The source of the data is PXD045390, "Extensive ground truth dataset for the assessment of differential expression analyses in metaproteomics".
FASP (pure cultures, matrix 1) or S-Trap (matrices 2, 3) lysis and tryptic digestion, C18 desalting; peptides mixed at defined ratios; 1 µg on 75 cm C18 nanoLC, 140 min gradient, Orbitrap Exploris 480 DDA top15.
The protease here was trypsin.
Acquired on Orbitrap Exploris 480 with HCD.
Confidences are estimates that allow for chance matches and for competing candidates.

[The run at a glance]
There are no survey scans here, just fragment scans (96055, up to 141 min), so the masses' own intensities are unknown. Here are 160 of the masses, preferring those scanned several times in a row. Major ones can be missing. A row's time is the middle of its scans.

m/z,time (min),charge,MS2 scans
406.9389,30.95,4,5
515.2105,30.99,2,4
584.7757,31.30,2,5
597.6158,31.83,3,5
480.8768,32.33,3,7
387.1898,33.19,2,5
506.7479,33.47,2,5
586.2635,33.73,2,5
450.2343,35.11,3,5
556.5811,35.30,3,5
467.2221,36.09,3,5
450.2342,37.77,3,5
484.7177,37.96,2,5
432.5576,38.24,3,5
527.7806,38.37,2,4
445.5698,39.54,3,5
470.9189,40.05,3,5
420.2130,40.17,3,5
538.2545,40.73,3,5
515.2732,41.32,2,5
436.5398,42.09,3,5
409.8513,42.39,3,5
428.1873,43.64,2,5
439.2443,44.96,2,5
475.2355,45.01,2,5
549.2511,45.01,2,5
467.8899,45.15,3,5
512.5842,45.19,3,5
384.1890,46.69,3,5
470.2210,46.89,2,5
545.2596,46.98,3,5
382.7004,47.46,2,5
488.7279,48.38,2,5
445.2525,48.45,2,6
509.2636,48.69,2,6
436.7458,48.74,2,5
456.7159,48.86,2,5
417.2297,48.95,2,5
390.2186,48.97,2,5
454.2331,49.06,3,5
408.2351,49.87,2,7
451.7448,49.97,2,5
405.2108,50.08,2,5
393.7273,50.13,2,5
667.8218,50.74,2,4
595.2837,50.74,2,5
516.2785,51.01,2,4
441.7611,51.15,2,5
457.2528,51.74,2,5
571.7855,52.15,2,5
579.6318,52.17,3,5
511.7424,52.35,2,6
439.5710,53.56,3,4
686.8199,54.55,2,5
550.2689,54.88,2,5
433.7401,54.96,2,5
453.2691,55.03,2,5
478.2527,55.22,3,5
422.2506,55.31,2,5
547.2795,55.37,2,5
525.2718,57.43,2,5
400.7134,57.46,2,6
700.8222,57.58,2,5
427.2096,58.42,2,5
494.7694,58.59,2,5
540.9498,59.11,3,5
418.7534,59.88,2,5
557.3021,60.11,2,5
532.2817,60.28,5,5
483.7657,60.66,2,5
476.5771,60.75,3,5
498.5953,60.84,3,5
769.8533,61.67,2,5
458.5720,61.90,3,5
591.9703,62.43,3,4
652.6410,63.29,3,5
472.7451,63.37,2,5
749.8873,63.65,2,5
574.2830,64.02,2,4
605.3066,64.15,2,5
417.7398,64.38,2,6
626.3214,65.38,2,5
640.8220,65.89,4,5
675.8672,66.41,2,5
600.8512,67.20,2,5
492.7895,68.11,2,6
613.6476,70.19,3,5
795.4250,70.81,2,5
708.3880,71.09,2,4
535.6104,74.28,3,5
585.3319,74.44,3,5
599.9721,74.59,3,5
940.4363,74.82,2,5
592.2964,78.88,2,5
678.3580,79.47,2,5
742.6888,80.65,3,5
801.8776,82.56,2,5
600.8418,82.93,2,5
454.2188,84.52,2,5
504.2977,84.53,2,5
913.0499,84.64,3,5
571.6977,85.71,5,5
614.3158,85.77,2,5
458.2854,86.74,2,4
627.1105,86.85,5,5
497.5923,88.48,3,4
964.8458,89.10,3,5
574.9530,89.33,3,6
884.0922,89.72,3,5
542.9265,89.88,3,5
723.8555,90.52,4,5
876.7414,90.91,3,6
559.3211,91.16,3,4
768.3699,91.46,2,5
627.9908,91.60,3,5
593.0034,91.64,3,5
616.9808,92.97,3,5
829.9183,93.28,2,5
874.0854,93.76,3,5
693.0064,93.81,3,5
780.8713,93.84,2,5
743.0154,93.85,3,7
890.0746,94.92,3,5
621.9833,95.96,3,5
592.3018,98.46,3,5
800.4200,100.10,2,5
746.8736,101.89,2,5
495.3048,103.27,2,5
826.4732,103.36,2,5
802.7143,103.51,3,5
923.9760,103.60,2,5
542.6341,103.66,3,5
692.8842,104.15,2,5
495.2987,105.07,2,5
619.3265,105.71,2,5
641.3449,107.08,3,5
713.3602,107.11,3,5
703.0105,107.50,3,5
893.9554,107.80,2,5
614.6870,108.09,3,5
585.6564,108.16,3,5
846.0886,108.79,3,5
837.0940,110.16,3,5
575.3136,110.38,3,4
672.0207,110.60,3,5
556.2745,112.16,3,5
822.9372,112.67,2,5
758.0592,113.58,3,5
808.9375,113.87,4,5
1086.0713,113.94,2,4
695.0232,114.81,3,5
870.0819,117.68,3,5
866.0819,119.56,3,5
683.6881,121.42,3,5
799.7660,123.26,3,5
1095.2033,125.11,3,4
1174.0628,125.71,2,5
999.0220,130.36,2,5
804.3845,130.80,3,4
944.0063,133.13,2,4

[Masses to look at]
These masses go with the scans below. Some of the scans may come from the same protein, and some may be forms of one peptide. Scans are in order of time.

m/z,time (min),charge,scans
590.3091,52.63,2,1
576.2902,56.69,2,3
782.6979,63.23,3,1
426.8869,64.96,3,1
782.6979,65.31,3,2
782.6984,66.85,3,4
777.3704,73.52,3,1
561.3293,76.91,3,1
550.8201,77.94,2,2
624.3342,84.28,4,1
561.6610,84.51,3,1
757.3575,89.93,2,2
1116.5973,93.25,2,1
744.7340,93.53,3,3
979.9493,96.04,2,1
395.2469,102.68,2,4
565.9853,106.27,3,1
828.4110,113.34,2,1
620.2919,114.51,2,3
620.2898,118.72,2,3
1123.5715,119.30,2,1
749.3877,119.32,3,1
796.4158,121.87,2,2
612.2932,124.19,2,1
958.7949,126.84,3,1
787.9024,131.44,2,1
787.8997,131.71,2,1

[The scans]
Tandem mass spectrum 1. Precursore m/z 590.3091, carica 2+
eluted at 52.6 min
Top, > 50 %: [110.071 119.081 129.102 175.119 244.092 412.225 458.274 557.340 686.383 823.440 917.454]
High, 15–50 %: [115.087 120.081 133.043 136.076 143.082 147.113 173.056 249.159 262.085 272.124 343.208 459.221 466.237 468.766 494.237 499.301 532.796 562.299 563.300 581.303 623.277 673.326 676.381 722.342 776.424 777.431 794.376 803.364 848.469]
Explained peaks: 175.119 y1 | 458.274 y4 | 557.340 y5 | 686.383 y6 | 823.440 y7 | 412.225 y7++ | 468.766 y8++ | 532.796 y10++ | 173.056 b2 | 244.092 b3 | 494.237 b5 | 623.277 b6 | 722.342 b7 | 343.208 y3-H2O | 466.237 a5 | 581.303 prec-H2O++ | 110.071 Imm-H
Peptide call: DGALHEVPSVR [very strong, 99%]

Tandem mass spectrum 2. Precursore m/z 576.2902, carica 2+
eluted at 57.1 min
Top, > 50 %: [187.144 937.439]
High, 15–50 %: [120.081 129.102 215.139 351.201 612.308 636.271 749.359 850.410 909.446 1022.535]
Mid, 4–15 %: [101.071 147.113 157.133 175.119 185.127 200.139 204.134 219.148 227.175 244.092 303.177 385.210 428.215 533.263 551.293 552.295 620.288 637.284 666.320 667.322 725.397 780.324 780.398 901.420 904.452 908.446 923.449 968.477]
Explained peaks: 175.119 y1 | 636.271 y5 | 749.359 y6 | 850.410 y7 | 937.439 y8 | 215.139 b2 | 385.210 b4-H2O | 187.144 a2 | 244.092 int NE
Peptide call: TLSTISNEMR [very strong, 99%]
Likely co-fragmented peptide: ALDQLPPDQR (2+), giving 185.127 b2 | 303.177 y2 | 428.215 b4 | 612.308 y5 | 725.397 y6 | 968.477 y8

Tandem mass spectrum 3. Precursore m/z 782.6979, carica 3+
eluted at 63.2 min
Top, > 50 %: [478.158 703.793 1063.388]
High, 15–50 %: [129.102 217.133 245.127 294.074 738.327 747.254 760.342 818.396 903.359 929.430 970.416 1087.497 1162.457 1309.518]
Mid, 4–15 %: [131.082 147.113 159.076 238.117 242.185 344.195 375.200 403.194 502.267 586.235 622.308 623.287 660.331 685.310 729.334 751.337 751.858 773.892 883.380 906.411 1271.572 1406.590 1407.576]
Explained peaks: 147.113 y1 | 622.308 y6 | 883.380 y8 | 970.416 y9 | 242.185 b2 | 129.102 y1-H2O | 906.411 y9-CH4SO
Peptide call: LKPEEYQGGTSSVSNM[+15.9949]GMMGVK [weak, 50%]; LKPEEYQGGTSSVSNMGM[+15.9949]MGVK [very weak, 5%]
Likely co-fragmented peptide: ASPFVC[+57.0215]RPGDPSC[+57.0215]D (2+), giving 159.076 b2 | 294.074 y2 | 403.194 b4 | 478.158 y4 | 502.267 b5 | 818.396 b7 | 903.359 y8 | 1063.388 y9 | 1087.497 b10 | 1162.457 y10 | 1406.590 y12

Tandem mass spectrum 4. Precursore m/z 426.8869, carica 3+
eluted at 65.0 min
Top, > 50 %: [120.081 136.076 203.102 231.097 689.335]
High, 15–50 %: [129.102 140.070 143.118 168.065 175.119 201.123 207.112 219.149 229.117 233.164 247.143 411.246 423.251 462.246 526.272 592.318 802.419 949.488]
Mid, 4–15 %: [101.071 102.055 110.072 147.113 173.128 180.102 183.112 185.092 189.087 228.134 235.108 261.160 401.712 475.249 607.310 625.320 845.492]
Explained peaks: 175.119 y1 | 411.246 y3 | 526.272 y4 | 689.335 y5 | 802.419 y6 | 401.712 y6++ | 949.488 y7 | 475.249 y7++ | 231.097 b2 | 203.102 a2 | 201.123 int EV-CO | 219.149 int VF-CO | 229.117 int EV | 233.164 int FI-CO | 247.143 int VF | 261.160 int FI | 102.055 Imm-E | 110.072 Imm-H | 120.081 Imm-F | 136.076 Imm-Y
Peptide call: TEVFIYDHVR [very strong, 99%]

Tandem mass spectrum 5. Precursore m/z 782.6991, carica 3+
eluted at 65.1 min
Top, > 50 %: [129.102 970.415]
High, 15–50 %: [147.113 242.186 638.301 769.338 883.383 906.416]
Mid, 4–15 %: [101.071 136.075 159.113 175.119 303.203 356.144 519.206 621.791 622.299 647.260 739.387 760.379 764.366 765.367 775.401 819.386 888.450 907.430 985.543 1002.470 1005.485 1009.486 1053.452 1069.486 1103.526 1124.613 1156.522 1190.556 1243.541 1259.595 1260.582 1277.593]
Explained peaks: 147.113 y1 | 303.203 y3 | 638.301 y6 | 769.338 y7 | 883.383 y8 | 970.415 y9 | 1069.486 y10 | 1156.522 y11 | 1243.541 y12 | 242.186 b2 | 760.379 b6 | 888.450 b7 | 1002.470 b9 | 1103.526 b10 | 1190.556 b11 | 1277.593 b12 | 129.102 y1-H2O | 819.386 y8-CH4SO | 906.416 y9-CH4SO | 1005.485 y10-CH4SO | 1259.595 b12-H2O | 1260.582 b12-NH3 | 356.144 int PEE | 519.206 int PEEY | 101.071 Imm-Q | 136.075 Imm-Y
Peptide call: LKPEEYQGGTSSVSNMGMM[+15.9949]GVK [weak, 50%]; LKPEEYQGGTSSVSNMGM[+15.9949]MGVK [weak, 45%]

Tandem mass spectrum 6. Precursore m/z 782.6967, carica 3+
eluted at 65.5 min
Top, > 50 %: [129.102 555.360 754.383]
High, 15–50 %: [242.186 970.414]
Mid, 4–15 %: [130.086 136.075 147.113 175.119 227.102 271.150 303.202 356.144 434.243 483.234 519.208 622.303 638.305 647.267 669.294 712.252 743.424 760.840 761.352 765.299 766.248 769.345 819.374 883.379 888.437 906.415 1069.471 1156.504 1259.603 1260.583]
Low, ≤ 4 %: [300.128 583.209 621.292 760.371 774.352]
Explained peaks: 147.113 y1 | 303.202 y3 | 434.243 y4 | 622.303 y6 | 769.345 y7 | 883.379 y8 | 970.414 y9 | 1069.471 y10 | 1156.504 y11 | 242.186 b2 | 888.437 b7 | 129.102 y1-H2O | 130.086 y1-NH3 | 906.415 y9-CH4SO | 1259.603 b12-H2O | 1260.583 b12-NH3 | 356.144 int PEE | 519.208 int PEEY | 647.267 int PEEYQ | 136.075 Imm-Y
Peptide call: LKPEEYQGGTSSVSNM[+15.9949]GMMGVK [moderate, 70%]; LKPEEYQGGTSSVSNMGM[+15.9949]MGVK [very weak, 30%]

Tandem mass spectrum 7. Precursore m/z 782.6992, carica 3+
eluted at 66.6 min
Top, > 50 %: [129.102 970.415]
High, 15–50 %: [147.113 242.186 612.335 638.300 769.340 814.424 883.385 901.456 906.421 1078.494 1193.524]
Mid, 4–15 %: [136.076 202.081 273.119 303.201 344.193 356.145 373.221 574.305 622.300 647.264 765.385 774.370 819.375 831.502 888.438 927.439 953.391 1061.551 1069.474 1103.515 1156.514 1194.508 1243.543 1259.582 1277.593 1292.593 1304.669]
Explained peaks: 147.113 y1 | 303.201 y3 | 638.300 y6 | 769.340 y7 | 883.385 y8 | 970.415 y9 | 1069.474 y10 | 1156.514 y11 | 1243.543 y12 | 242.186 b2 | 888.438 b7 | 1277.593 b12 | 129.102 y1-H2O | 574.305 y6-CH4SO | 906.421 y9-CH4SO | 953.391 y9-NH3 | 927.439 b8-H2O | 1259.582 b12-H2O | 202.081 int SN | 356.145 int PEE | 647.264 int PEEYQ | 136.076 Imm-Y
Peptide call: LKPEEYQGGTSSVSNMGMM[+15.9949]GVK [weak, 50%]; LKPEEYQGGTSSVSNMGM[+15.9949]MGVK [weak, 45%]

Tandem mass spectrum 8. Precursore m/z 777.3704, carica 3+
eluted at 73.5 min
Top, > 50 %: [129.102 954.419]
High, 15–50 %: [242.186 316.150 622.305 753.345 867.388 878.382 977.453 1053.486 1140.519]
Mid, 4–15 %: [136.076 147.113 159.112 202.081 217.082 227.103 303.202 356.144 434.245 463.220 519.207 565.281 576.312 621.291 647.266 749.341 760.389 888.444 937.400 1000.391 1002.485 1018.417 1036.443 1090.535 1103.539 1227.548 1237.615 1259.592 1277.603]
Explained peaks: 147.113 y1 | 303.202 y3 | 434.245 y4 | 565.281 y5 | 622.305 y6 | 753.345 y7 | 867.388 y8 | 954.419 y9 | 1053.486 y10 | 1140.519 y11 | 1227.548 y12 | 242.186 b2 | 760.389 b6 | 888.444 b7 | 1002.485 b9 | 1103.539 b10 | 1277.603 b12 | 129.102 y1-H2O | 937.400 y9-NH3 | 1259.592 b12-H2O | 202.081 int SN | 227.103 int PE | 356.144 int PEE | 519.207 int PEEY | 647.266 int PEEYQ | 136.076 Imm-Y
Peptide call: LKPEEYQGGTSSVSNMGMMGVK [strong, 90%]

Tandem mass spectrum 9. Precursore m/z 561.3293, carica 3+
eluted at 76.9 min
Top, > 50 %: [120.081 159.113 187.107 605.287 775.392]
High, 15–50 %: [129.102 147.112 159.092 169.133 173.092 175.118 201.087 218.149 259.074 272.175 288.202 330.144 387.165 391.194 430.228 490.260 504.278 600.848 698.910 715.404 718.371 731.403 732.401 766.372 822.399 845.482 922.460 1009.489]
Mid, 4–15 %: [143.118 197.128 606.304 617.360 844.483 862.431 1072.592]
Explained peaks: 147.112 y1 | 218.149 y2 | 1072.592 y10 | 600.848 y11++ | 698.910 y13++ | 187.107 b2 | 129.102 y1-H2O | 159.113 a2
Peptide call: SVVPVKDQNGLTILAK [strong, 90%]
Likely co-fragmented peptide: EAFGIDSDIR (2+), giving 175.118 y1 | 201.087 b2 | 288.202 y2 | 490.260 y4 | 605.287 y5 | 718.371 y6 | 775.392 y7 | 922.460 y8

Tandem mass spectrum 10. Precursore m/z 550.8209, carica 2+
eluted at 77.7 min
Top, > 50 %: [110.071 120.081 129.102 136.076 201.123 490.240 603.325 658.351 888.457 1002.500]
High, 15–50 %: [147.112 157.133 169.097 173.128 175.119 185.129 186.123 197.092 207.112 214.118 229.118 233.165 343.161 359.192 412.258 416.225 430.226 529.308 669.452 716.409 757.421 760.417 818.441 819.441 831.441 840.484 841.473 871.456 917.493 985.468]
Explained peaks: 147.112 y1 | 412.258 y4 | 840.484 y8 | 129.102 y1-H2O | 233.165 a2 | 120.081 Imm-F
Peptide call: IFTEVVPAPK [strong, 90%]
Likely co-fragmented peptide: VNGDLIWER (2+), giving 175.119 y1 | 214.118 b2 | 490.240 y3 | 603.325 y4 | 716.409 y5 | 831.441 y6 | 888.457 y7 | 1002.500 y8

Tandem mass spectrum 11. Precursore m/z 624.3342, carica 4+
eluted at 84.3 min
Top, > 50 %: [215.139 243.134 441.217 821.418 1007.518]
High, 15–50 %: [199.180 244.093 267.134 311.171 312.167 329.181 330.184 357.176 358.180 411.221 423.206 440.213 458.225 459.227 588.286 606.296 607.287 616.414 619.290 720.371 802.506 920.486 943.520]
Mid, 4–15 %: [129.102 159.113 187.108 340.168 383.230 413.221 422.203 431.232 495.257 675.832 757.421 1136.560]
Explained peaks: 616.414 y6 | 802.506 y8 | 619.290 b12++ | 675.832 b13++ | 129.102 y1-H2O
Peptide call: INYVHHAGNSSGIVDGASVVLLGSK [weak, 60%]
Likely co-fragmented peptide: LESVTLDM[+15.9949]LGR (2+), giving 243.134 b2 | 607.287 y5 | 720.371 y6 | 821.418 y7 | 920.486 y8 | 1007.518 y9 | 1136.560 y10

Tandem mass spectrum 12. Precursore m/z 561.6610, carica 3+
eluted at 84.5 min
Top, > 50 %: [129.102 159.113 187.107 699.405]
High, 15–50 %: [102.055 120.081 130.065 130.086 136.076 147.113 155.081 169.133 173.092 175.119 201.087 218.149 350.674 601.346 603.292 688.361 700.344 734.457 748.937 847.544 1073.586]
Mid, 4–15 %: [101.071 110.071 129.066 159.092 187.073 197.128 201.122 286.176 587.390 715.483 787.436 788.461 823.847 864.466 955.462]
Against scan 9, this peptide measures about 1.00 Da heavier. Shared peaks include scan 9's b2, y1 and y2. Moved by the same mass, divided by the ion's charge: scan 9's y10 to 1073.586, y11++ to 601.346, y13++ to 699.405.
Explained peaks: 147.113 y1 | 218.149 y2 | 1073.586 y10 | 601.346 y11++ | 699.405 y13++ | 748.937 y14++ | 187.107 b2 | 286.176 b3 | 129.102 y1-H2O | 130.086 y1-NH3 | 201.122 y2-NH3 | 159.113 a2 | 169.133 int VP-CO | 197.128 int VP | 101.071 Imm-Q
Peptide call: SVVPVKDQN[+0.9840]GLTILAK [strong, 85%]

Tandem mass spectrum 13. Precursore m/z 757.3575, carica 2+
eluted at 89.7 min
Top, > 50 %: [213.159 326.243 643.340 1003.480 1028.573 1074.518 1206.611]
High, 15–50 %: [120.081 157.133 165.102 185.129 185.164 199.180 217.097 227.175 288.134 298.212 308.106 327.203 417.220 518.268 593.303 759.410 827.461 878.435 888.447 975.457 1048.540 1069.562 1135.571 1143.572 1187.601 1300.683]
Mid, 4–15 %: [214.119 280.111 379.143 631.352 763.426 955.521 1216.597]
Explained peaks: 593.303 y6 | 878.435 y9 | 1048.540 y11 | 1135.571 y12 | 1206.611 y13 | 308.106 b2 | 379.143 b3 | 280.111 a2 | 120.081 Imm-F
Peptide call: FC[+57.0215]ASGLDAVNFGAGK [strong, 90%]
Likely co-fragmented peptide: VILLADEQLTGNAR (2+), giving 213.159 b2 | 326.243 b3 | 417.220 y4 | 518.268 y5 | 631.352 y6 | 759.410 y7 | 888.447 y8 | 1003.480 y9 | 1074.518 y10 | 1187.601 y11 | 1300.683 y12

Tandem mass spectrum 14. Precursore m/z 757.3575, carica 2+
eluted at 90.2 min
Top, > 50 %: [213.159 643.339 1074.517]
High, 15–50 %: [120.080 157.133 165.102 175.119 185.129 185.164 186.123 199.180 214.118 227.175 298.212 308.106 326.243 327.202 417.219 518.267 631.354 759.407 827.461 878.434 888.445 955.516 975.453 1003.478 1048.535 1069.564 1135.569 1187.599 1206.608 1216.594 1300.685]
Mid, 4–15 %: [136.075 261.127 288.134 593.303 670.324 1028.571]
The same precursor as scan 13 and at about the same time. The peaks in common include scan 13's b2, y6, y9, y11, y12 and y13.
Explained peaks: 593.303 y6 | 878.434 y9 | 1048.535 y11 | 1135.569 y12 | 1206.608 y13 | 308.106 b2 | 186.123 y2-H2O | 120.080 Imm-F
Peptide call: FC[+57.0215]ASGLDAVNFGAGK [strong, 90%]
Likely co-fragmented peptide: VILLADEQLTGNAR (2+), giving 175.119 y1 | 213.159 b2 | 326.243 b3 | 417.219 y4 | 518.267 y5 | 631.354 y6 | 759.407 y7 | 888.445 y8 | 1003.478 y9 | 1074.517 y10 | 1187.599 y11 | 1300.685 y12

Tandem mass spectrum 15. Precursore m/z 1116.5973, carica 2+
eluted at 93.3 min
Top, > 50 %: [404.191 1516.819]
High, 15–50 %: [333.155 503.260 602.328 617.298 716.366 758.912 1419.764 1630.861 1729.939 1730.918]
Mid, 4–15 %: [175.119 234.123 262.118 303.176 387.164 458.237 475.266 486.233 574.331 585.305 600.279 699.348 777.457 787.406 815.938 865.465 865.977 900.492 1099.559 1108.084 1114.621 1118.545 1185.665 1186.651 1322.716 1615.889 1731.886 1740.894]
Explained peaks: 175.119 y1 | 303.176 y2 | 617.298 y6 | 787.406 y8 | 900.492 y9 | 1114.621 y11 | 1185.665 y12 | 1322.716 y13 | 1419.764 y14 | 1630.861 y16 | 815.938 y16++ | 1729.939 y17 | 865.465 y17++ | 262.118 b2 | 333.155 b3 | 404.191 b4 | 503.260 b5 | 602.328 b6 | 716.366 b7 | 1516.819 b15 | 758.912 b15++ | 1615.889 b16 | 600.279 y6-NH3 | 387.164 b4-NH3 | 486.233 b5-NH3 | 585.305 b6-NH3 | 699.348 b7-NH3 | 234.123 a2 | 475.266 a5 | 574.331 a6 | 1108.084 prec-NH3++
Peptide call: NFAAVVNPPHATILAVGAGEQR [very strong, 99%]

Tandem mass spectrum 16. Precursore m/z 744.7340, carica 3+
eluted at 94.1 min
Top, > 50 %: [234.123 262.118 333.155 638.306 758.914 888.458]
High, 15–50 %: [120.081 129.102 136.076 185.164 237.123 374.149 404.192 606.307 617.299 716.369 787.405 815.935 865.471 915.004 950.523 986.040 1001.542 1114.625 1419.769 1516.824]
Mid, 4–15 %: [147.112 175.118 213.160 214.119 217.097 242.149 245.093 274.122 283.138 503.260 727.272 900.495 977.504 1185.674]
The same neutral mass as scan 15, at another charge. Recurring here: scan 15's y1, y6, y8, y9, y11, y14, y16++ and y17++.
Explained peaks: 175.118 y1 | 617.299 y6 | 787.405 y8 | 900.495 y9 | 1114.625 y11 | 1419.769 y14 | 815.935 y16++ | 865.471 y17++ | 915.004 y18++ | 950.523 y19++ | 986.040 y20++ | 262.118 b2 | 333.155 b3 | 404.192 b4 | 503.260 b5 | 716.369 b7 | 1516.824 b15 | 758.914 b15++ | 245.093 b2-NH3 | 234.123 a2 | 214.119 int VN | 242.149 int AAV | 120.081 Imm-F
Peptide call: NFAAVVNPPHATILAVGAGEQR [very strong, 98%]

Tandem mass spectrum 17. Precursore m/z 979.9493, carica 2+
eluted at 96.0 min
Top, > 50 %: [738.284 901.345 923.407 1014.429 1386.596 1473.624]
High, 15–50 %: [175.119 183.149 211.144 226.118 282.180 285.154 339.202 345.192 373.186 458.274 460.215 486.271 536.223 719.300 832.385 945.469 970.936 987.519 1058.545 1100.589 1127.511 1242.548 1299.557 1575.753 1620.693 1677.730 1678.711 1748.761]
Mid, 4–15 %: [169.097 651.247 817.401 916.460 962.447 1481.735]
Explained peaks: 175.119 y1 | 536.223 y5 | 651.247 y6 | 738.284 y7 | 901.345 y8 | 1014.429 y9 | 1127.511 y10 | 1242.548 y11 | 1299.557 y12 | 1386.596 y13 | 1473.624 y14 | 1620.693 y15 | 1677.730 y16 | 1748.761 y17 | 923.407 y18++ | 211.144 b2 | 282.180 b3 | 339.202 b4 | 486.271 b5 | 832.385 b9 | 945.469 b10 | 1058.545 b11 | 183.149 a2 | 458.274 a5 | 970.936 prec-H2O++ | 169.097 int PA | 226.118 int PAG | 373.186 int PAGF | 460.215 int PAGFS
Peptide call: IPAGFSSGDLLYSDC[+57.0215]GGSR [very strong, 99%]

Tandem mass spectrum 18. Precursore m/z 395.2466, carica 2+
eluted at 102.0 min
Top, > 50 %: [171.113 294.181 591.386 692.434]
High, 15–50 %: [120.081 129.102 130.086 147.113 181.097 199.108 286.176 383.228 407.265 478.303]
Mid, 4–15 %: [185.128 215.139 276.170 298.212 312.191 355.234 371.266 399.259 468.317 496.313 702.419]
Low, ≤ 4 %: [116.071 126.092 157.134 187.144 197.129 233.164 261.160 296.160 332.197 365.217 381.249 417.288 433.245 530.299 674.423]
Explained peaks: 147.113 y1 | 294.181 y2 | 407.265 y3 | 478.303 y4 | 215.139 b2 | 312.191 b3 | 383.228 b4 | 496.313 b5 | 129.102 y1-H2O | 130.086 y1-NH3 | 276.170 y2-H2O | 197.129 b2-H2O | 365.217 b4-H2O | 187.144 a2 | 355.234 a4 | 468.317 a5 | 157.134 int AL-CO | 171.113 int TP-CO | 181.097 int TP-H2O | 185.128 int AL | 199.108 int TP | 233.164 int LF-CO | 261.160 int LF | 332.197 int ALF | 120.081 Imm-F
Peptide call: LTPALFK [moderate, 75%]

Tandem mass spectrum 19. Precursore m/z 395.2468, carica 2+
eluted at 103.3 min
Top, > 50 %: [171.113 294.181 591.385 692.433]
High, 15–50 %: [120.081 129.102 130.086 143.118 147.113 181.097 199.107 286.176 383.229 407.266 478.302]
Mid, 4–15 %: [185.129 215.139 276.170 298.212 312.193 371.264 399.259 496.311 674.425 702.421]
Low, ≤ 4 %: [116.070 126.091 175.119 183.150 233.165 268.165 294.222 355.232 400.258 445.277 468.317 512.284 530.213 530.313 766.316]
Explained peaks: 147.113 y1 | 294.181 y2 | 407.266 y3 | 478.302 y4 | 215.139 b2 | 312.193 b3 | 383.229 b4 | 496.311 b5 | 129.102 y1-H2O | 130.086 y1-NH3 | 276.170 y2-H2O | 355.232 a4 | 468.317 a5 | 120.081 Imm-F
Peptide call: LTPALFK [moderate, 75%]

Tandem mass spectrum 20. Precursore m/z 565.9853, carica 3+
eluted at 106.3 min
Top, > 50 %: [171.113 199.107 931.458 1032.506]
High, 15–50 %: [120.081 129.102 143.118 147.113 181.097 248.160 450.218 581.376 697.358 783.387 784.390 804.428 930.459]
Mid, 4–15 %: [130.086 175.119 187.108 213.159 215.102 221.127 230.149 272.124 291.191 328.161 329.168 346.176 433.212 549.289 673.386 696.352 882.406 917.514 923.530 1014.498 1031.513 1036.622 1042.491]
Explained peaks: nothing assigned
Peptide call: no confident match

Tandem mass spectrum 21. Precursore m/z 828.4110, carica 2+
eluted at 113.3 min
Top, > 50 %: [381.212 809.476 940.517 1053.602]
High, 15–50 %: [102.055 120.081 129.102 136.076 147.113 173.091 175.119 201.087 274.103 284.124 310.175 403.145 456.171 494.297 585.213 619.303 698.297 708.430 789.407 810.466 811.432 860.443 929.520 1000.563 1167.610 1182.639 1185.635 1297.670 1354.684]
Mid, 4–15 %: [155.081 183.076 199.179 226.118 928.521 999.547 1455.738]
Explained peaks: 147.113 y1 | 310.175 y2 | 381.212 y3 | 494.297 y4 | 708.430 y6 | 809.476 y7 | 940.517 y8 | 1053.602 y9 | 1182.639 y10 | 1297.670 y11 | 1354.684 y12 | 1455.738 y13 | 201.087 b2 | 129.102 y1-H2O | 183.076 b2-H2O | 284.124 b3-H2O | 456.171 b5-H2O | 585.213 b6-H2O | 698.297 b7-H2O | 102.055 a1 | 173.091 a2 | 274.103 int TGD | 403.145 int TGDE | 136.076 Imm-Y
Peptide call: EATGDELMTTLIAYK [very strong, 99%]
Likely co-fragmented peptide: GGADIFVHISAVQASGLAGLTENQK (3+), giving 619.303 y5 | 789.407 y7 | 860.443 y8 | 1167.610 b12

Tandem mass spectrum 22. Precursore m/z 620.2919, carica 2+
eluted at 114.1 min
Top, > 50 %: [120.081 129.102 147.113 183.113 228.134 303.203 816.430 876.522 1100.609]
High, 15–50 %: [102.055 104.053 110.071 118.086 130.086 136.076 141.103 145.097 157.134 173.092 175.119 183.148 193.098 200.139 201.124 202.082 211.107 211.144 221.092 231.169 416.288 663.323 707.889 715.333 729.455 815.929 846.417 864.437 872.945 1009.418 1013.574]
Explained peaks: 118.086 y1 | 231.169 y2 | 663.323 y6 | 221.092 b2 | 1009.418 b9 | 193.098 a2 | 102.055 Imm-E | 104.053 Imm-M | 136.076 Imm-Y
Peptide call: GYIENPM[+15.9949]GMLV [weak, 60%]; GYIENPMGM[+15.9949]LV [very weak, 30%]
Likely co-fragmented peptide: INSENSLSHFEALLGVK (3+), giving 147.113 y1 | 228.134 b2 | 303.203 y3 | 416.288 y4 | 729.455 y7 | 876.522 y8 | 1013.574 y9 | 1100.609 y10

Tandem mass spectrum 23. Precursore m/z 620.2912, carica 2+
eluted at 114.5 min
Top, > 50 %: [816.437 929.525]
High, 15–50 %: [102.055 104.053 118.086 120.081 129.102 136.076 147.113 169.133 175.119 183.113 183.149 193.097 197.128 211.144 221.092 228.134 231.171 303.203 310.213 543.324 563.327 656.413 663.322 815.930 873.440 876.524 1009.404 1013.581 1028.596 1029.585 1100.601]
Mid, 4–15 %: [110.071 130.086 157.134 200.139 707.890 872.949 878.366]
Explained peaks: 118.086 y1 | 231.171 y2 | 663.322 y6 | 221.092 b2 | 878.366 b8 | 1009.404 b9 | 193.097 a2 | 102.055 Imm-E | 104.053 Imm-M | 136.076 Imm-Y
Peptide call: GYIENPM[+15.9949]GMLV [strong, 85%]; GYIENPMGM[+15.9949]LV [very weak, 10%]
Likely co-fragmented peptide: LPVIC[+57.0215]LPGLTR (2+), giving 175.119 y1 | 211.144 b2 | 310.213 b3 | 543.324 y5 | 656.413 y6 | 816.437 y7 | 929.525 y8 | 1028.596 y9

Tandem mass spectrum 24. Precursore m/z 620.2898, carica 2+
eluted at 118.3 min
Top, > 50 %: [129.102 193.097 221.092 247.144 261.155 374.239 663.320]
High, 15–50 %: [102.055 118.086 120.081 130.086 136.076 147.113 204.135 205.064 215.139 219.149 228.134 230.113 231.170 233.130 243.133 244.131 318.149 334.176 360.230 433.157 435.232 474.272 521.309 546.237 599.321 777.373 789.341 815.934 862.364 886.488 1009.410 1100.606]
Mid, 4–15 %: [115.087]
Same precursor as scan 23, but 4 min later. A modification may sit on another residue here, which would move the fragments between the two sites. The peaks in common include scan 23's b2, b9, y1, y2 and y6.
Explained peaks: 118.086 y1 | 231.170 y2 | 663.320 y6 | 221.092 b2 | 334.176 b3 | 1009.410 b9 | 599.321 y6-CH4SO | 193.097 a2 | 318.149 int GM[+15.9949]L | 433.157 int PMGM[+15.9949] | 102.055 Imm-E | 136.076 Imm-Y
Peptide call: GYIENPMGM[+15.9949]LV [strong, 85%]; GYIENPM[+15.9949]GMLV [very weak, 10%]

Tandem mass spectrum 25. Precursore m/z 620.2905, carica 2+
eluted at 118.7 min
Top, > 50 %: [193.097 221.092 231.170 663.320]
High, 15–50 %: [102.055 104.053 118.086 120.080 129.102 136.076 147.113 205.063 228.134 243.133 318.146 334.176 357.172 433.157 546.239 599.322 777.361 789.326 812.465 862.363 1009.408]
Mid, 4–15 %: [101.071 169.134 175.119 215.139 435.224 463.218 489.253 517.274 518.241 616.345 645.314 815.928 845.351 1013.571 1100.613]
Same precursor as scan 24 and at about the same time. Recurring here: scan 24's b2, b3, b9, y1, y2 and y6.
Explained peaks: 118.086 y1 | 231.170 y2 | 435.224 y4 | 663.320 y6 | 777.361 y7 | 221.092 b2 | 334.176 b3 | 463.218 b4 | 1009.408 b9 | 599.322 y6-CH4SO | 845.351 b8-NH3 | 193.097 a2 | 205.063 int GM[+15.9949] | 215.139 int IE-CO | 243.133 int IE | 318.146 int GM[+15.9949]L | 433.157 int PMGM[+15.9949] | 546.239 int PMGM[+15.9949]L | 102.055 Imm-E | 104.053 Imm-M | 136.076 Imm-Y
Peptide call: GYIENPMGM[+15.9949]LV [very strong, 98%]

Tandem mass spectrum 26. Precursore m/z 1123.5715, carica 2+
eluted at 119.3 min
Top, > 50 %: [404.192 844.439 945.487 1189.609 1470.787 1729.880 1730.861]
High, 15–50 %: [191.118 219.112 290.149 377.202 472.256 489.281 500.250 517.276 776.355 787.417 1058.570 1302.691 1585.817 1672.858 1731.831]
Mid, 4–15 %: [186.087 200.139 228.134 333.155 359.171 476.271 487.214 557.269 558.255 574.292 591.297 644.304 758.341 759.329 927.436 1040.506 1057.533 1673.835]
Explained peaks: 377.202 y3 | 476.271 y4 | 591.297 y5 | 787.417 y7 | 844.439 y8 | 945.487 y9 | 1058.570 y10 | 1189.609 y11 | 1302.691 y12 | 1470.787 y14 | 1585.817 y15 | 219.112 b2 | 290.149 b3 | 404.192 b4 | 517.276 b5 | 574.292 b6 | 776.355 b8 | 1057.533 b11 | 500.250 b5-NH3 | 557.269 b6-NH3 | 644.304 b7-NH3 | 758.341 b8-H2O | 759.329 b8-NH3 | 1040.506 b11-NH3 | 191.118 a2 | 489.281 a5 | 186.087 int AN | 200.139 int NI-CO | 228.134 int NI | 333.155 int FAN
Peptide call: AFANIGSDPALMLTGPVDVTEK [very strong, 99%]

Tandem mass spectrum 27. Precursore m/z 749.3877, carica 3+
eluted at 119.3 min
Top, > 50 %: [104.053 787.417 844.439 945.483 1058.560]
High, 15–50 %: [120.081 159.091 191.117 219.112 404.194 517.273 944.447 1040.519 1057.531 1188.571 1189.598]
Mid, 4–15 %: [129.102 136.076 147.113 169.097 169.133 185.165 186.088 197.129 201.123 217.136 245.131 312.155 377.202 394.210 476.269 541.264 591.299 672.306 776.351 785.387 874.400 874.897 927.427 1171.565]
The same neutral mass as scan 26, in a different charge state and at about the same time. Shared peaks include that scan's y3, y4, y5, y7, y8, y9, y10 and y11.
Explained peaks: 147.113 y1 | 377.202 y3 | 476.269 y4 | 591.299 y5 | 787.417 y7 | 394.210 y7++ | 844.439 y8 | 945.483 y9 | 1058.560 y10 | 1189.598 y11 | 219.112 b2 | 404.194 b4 | 517.273 b5 | 776.351 b8 | 944.447 b10 | 1057.531 b11 | 1188.571 b12 | 129.102 y1-H2O | 927.427 b10-NH3 | 1040.519 b11-NH3 | 191.117 a2 | 169.097 int PA | 169.133 int PV-CO | 186.088 int AN | 197.129 int PV | 201.123 int VT | 217.136 int LM-CO | 245.131 int LM | 312.155 int PVD | 104.053 Imm-M | 120.081 Imm-F
Peptide call: AFANIGSDPALMLTGPVDVTEK [very strong, 99%]

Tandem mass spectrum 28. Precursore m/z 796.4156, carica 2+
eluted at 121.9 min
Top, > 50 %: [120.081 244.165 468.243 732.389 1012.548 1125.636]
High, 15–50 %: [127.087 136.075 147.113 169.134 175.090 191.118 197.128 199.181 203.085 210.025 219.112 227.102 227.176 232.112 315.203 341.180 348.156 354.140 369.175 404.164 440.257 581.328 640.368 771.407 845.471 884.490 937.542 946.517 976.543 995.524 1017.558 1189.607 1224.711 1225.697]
Explained peaks: 147.113 y1 | 976.543 y9 | 232.112 a2 | 120.081 Imm-F
Peptide call: C[+57.0215]VDGALGAELLQAFK [weak, 60%]

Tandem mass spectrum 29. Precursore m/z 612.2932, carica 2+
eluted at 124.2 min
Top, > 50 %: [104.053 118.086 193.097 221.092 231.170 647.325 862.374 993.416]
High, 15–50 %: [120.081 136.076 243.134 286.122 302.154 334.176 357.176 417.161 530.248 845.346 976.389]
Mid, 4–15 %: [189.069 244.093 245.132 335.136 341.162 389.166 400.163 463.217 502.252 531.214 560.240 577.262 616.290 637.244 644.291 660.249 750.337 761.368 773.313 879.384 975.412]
Against scan 24, the neutral mass is about 15.99 Da lighter. Recurring here: that scan's b2, b3, y1 and y2. Shifted by that mass: scan 24's b9 to 993.416, y6 to 647.325.
Explained peaks: 118.086 y1 | 231.170 y2 | 647.325 y6 | 761.368 y7 | 221.092 b2 | 334.176 b3 | 463.217 b4 | 577.262 b5 | 862.374 b8 | 993.416 b9 | 560.240 b5-NH3 | 845.346 b8-NH3 | 975.412 b9-H2O | 976.389 b9-NH3 | 193.097 a2 | 189.069 int MG | 243.134 int IE | 244.093 int EN | 245.132 int ML | 286.122 int PMG | 302.154 int GML | 357.176 int IEN | 400.163 int NPMG | 417.161 int PMGM | 530.248 int PMGML | 104.053 Imm-M | 136.076 Imm-Y
Peptide call: GYIENPMGMLV [very strong, 99%]

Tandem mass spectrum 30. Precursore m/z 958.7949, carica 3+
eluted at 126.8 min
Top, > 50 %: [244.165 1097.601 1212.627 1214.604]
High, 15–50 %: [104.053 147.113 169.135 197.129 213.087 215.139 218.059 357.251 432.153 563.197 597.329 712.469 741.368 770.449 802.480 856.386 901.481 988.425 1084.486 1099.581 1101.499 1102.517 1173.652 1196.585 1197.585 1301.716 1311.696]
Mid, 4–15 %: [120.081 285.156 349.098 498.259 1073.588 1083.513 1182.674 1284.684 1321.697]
Explained peaks: 147.113 y1 | 244.165 y2 | 357.251 y3 | 770.449 y8 | 901.481 y9 | 1097.601 y11 | 1212.627 y12 | 1311.696 y13 | 285.156 b3 | 988.425 b10 | 1101.499 b11 | 1214.604 b12 | 1084.486 b11-NH3 | 1196.585 b12-H2O | 169.135 int PV-CO | 197.129 int PV | 213.087 int DP | 218.059 int GC[+57.0215] | 349.098 int MGC[+57.0215] | 432.153 int GC[+57.0215]VD | 104.053 Imm-M | 1197.585 b12-H2O M+1
Peptide call: NGLDTGTVDDIIMGC[+57.0215]VDPVMDAGAVIPK isolated at M+1 [strong, 90%]

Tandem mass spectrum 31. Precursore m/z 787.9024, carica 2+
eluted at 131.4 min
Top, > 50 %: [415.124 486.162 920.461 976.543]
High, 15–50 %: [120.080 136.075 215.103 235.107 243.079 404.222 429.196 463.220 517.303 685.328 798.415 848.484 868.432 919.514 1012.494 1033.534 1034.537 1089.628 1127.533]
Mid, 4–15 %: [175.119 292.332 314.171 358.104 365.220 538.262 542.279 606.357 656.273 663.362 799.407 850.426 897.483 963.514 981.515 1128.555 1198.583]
Explained peaks: 365.220 y3 | 606.357 y5 | 848.484 y7 | 919.514 y8 | 976.543 y9 | 1089.628 y10 | 243.079 b2 | 358.104 b3 | 415.124 b4 | 486.162 b5 | 656.273 b7 | 215.103 int VD | 314.171 int AEL | 120.080 Imm-F
Peptide call: C[+39.9949]VDGALGAELLQAFK [moderate, 75%]

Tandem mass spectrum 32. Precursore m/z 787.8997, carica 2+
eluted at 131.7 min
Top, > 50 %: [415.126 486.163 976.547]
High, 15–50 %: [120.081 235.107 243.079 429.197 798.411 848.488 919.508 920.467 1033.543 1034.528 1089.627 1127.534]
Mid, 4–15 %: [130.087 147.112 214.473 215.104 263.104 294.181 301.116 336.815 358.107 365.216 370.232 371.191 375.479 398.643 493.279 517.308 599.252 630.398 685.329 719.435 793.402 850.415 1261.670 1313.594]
Explained peaks: 147.112 y1 | 294.181 y2 | 365.216 y3 | 493.279 y4 | 719.435 y6 | 848.488 y7 | 919.508 y8 | 976.547 y9 | 1089.627 y10 | 243.079 b2 | 358.107 b3 | 415.126 b4 | 486.163 b5 | 599.252 b6 | 130.087 y1-NH3 | 371.191 int LGAE | 120.081 Imm-F
Peptide call: C[+39.9949]VDGALGAELLQAFK [moderate, 75%]

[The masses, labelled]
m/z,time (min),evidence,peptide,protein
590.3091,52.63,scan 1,DGALHEVPSVR,Thiolase (Q1MLR8)
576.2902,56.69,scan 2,TLSTISNEMR,pdhC
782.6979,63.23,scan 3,LKPEEYQGGTSSVSNM[+15.9949]GMMGVK (uncertain),"pdhC, if the peptide is right"
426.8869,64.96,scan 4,TEVFIYDHVR,Thiolase (Q1MLR8)
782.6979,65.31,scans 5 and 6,LKPEEYQGGTSSVSNM[+15.9949]GMMGVK (site uncertain),pdhC
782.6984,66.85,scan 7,LKPEEYQGGTSSVSNMGMM[+15.9949]GVK (site uncertain),pdhC
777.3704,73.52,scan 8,LKPEEYQGGTSSVSNMGMMGVK,pdhC
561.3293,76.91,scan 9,SVVPVKDQNGLTILAK,Thiolase (Q1MLR8)
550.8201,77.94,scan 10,IFTEVVPAPK,Hypothetical exported protein (Q1MF70)
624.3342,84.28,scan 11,INYVHHAGNSSGIVDGASVVLLGSK (uncertain),"Thiolase (Q1MLR8), if the peptide is right"
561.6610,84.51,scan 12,SVVPVKDQN[+0.9840]GLTILAK,Thiolase (Q1MLR8)
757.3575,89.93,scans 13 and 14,FC[+57.0215]ASGLDAVNFGAGK,Thiolase (Q1MLR8)
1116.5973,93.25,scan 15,NFAAVVNPPHATILAVGAGEQR,pdhC
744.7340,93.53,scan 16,NFAAVVNPPHATILAVGAGEQR,pdhC
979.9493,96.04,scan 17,IPAGFSSGDLLYSDC[+57.0215]GGSR,Hypothetical exported protein (Q1MF70)
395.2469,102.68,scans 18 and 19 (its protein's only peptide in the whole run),LTPALFK (uncertain),"Lipoprotein (Q1MHA0), if the peptide is right (rests on one peptide)"
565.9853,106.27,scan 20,unknown,-
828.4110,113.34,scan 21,EATGDELMTTLIAYK,Hypothetical exported protein (Q1MF70)
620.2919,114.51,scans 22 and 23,GYIENPM[+15.9949]GMLV (site uncertain),pdhC
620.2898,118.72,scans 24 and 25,GYIENPMGM[+15.9949]LV,pdhC
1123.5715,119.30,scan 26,AFANIGSDPALMLTGPVDVTEK,Thiolase (Q1MLR8)
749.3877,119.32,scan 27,AFANIGSDPALMLTGPVDVTEK,Thiolase (Q1MLR8)
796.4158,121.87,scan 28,C[+57.0215]VDGALGAELLQAFK (uncertain),"pdhC, if the peptide is right"
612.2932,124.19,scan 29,GYIENPMGMLV,pdhC
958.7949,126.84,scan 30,NGLDTGTVDDIIMGC[+57.0215]VDPVMDAGAVIPK isolated at M+1,Thiolase (Q1MLR8)
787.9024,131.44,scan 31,C[+39.9949]VDGALGAELLQAFK (uncertain),"pdhC, if the peptide is right"
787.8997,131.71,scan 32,C[+39.9949]VDGALGAELLQAFK (uncertain),"pdhC, if the peptide is right"

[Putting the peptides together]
- Scans 1, 4, 9, 12, 13, 14, 26, 27 and 30: 6 peptides of Thiolase (RL0592, Q1MLR8, Rhizobium johnstonii). These scans cover residues 2-11, 20-30, 43-70, 90-104, 189-204 and 287-308 of its 402 residues. Scan 11 may belong here too.
- Scans 2, 5, 6, 7, 8, 15, 16, 22, 23, 24, 25 and 29: 4 peptides of Acetyltransferase component of pyruvate dehydrogenase complex (pdhC, Q1MH32, Rhizobium johnstonii). These scans cover residues 339-348, 359-402 and 441-451 of its 451 residues. Scans 3, 28, 31 and 32 may belong here too.
- Scans 10, 17 and 21: 3 peptides of Hypothetical exported protein (RL2914, Q1MF70, Rhizobium johnstonii). These scans cover residues 17-35, 59-68 and 111-125 of its 131 residues.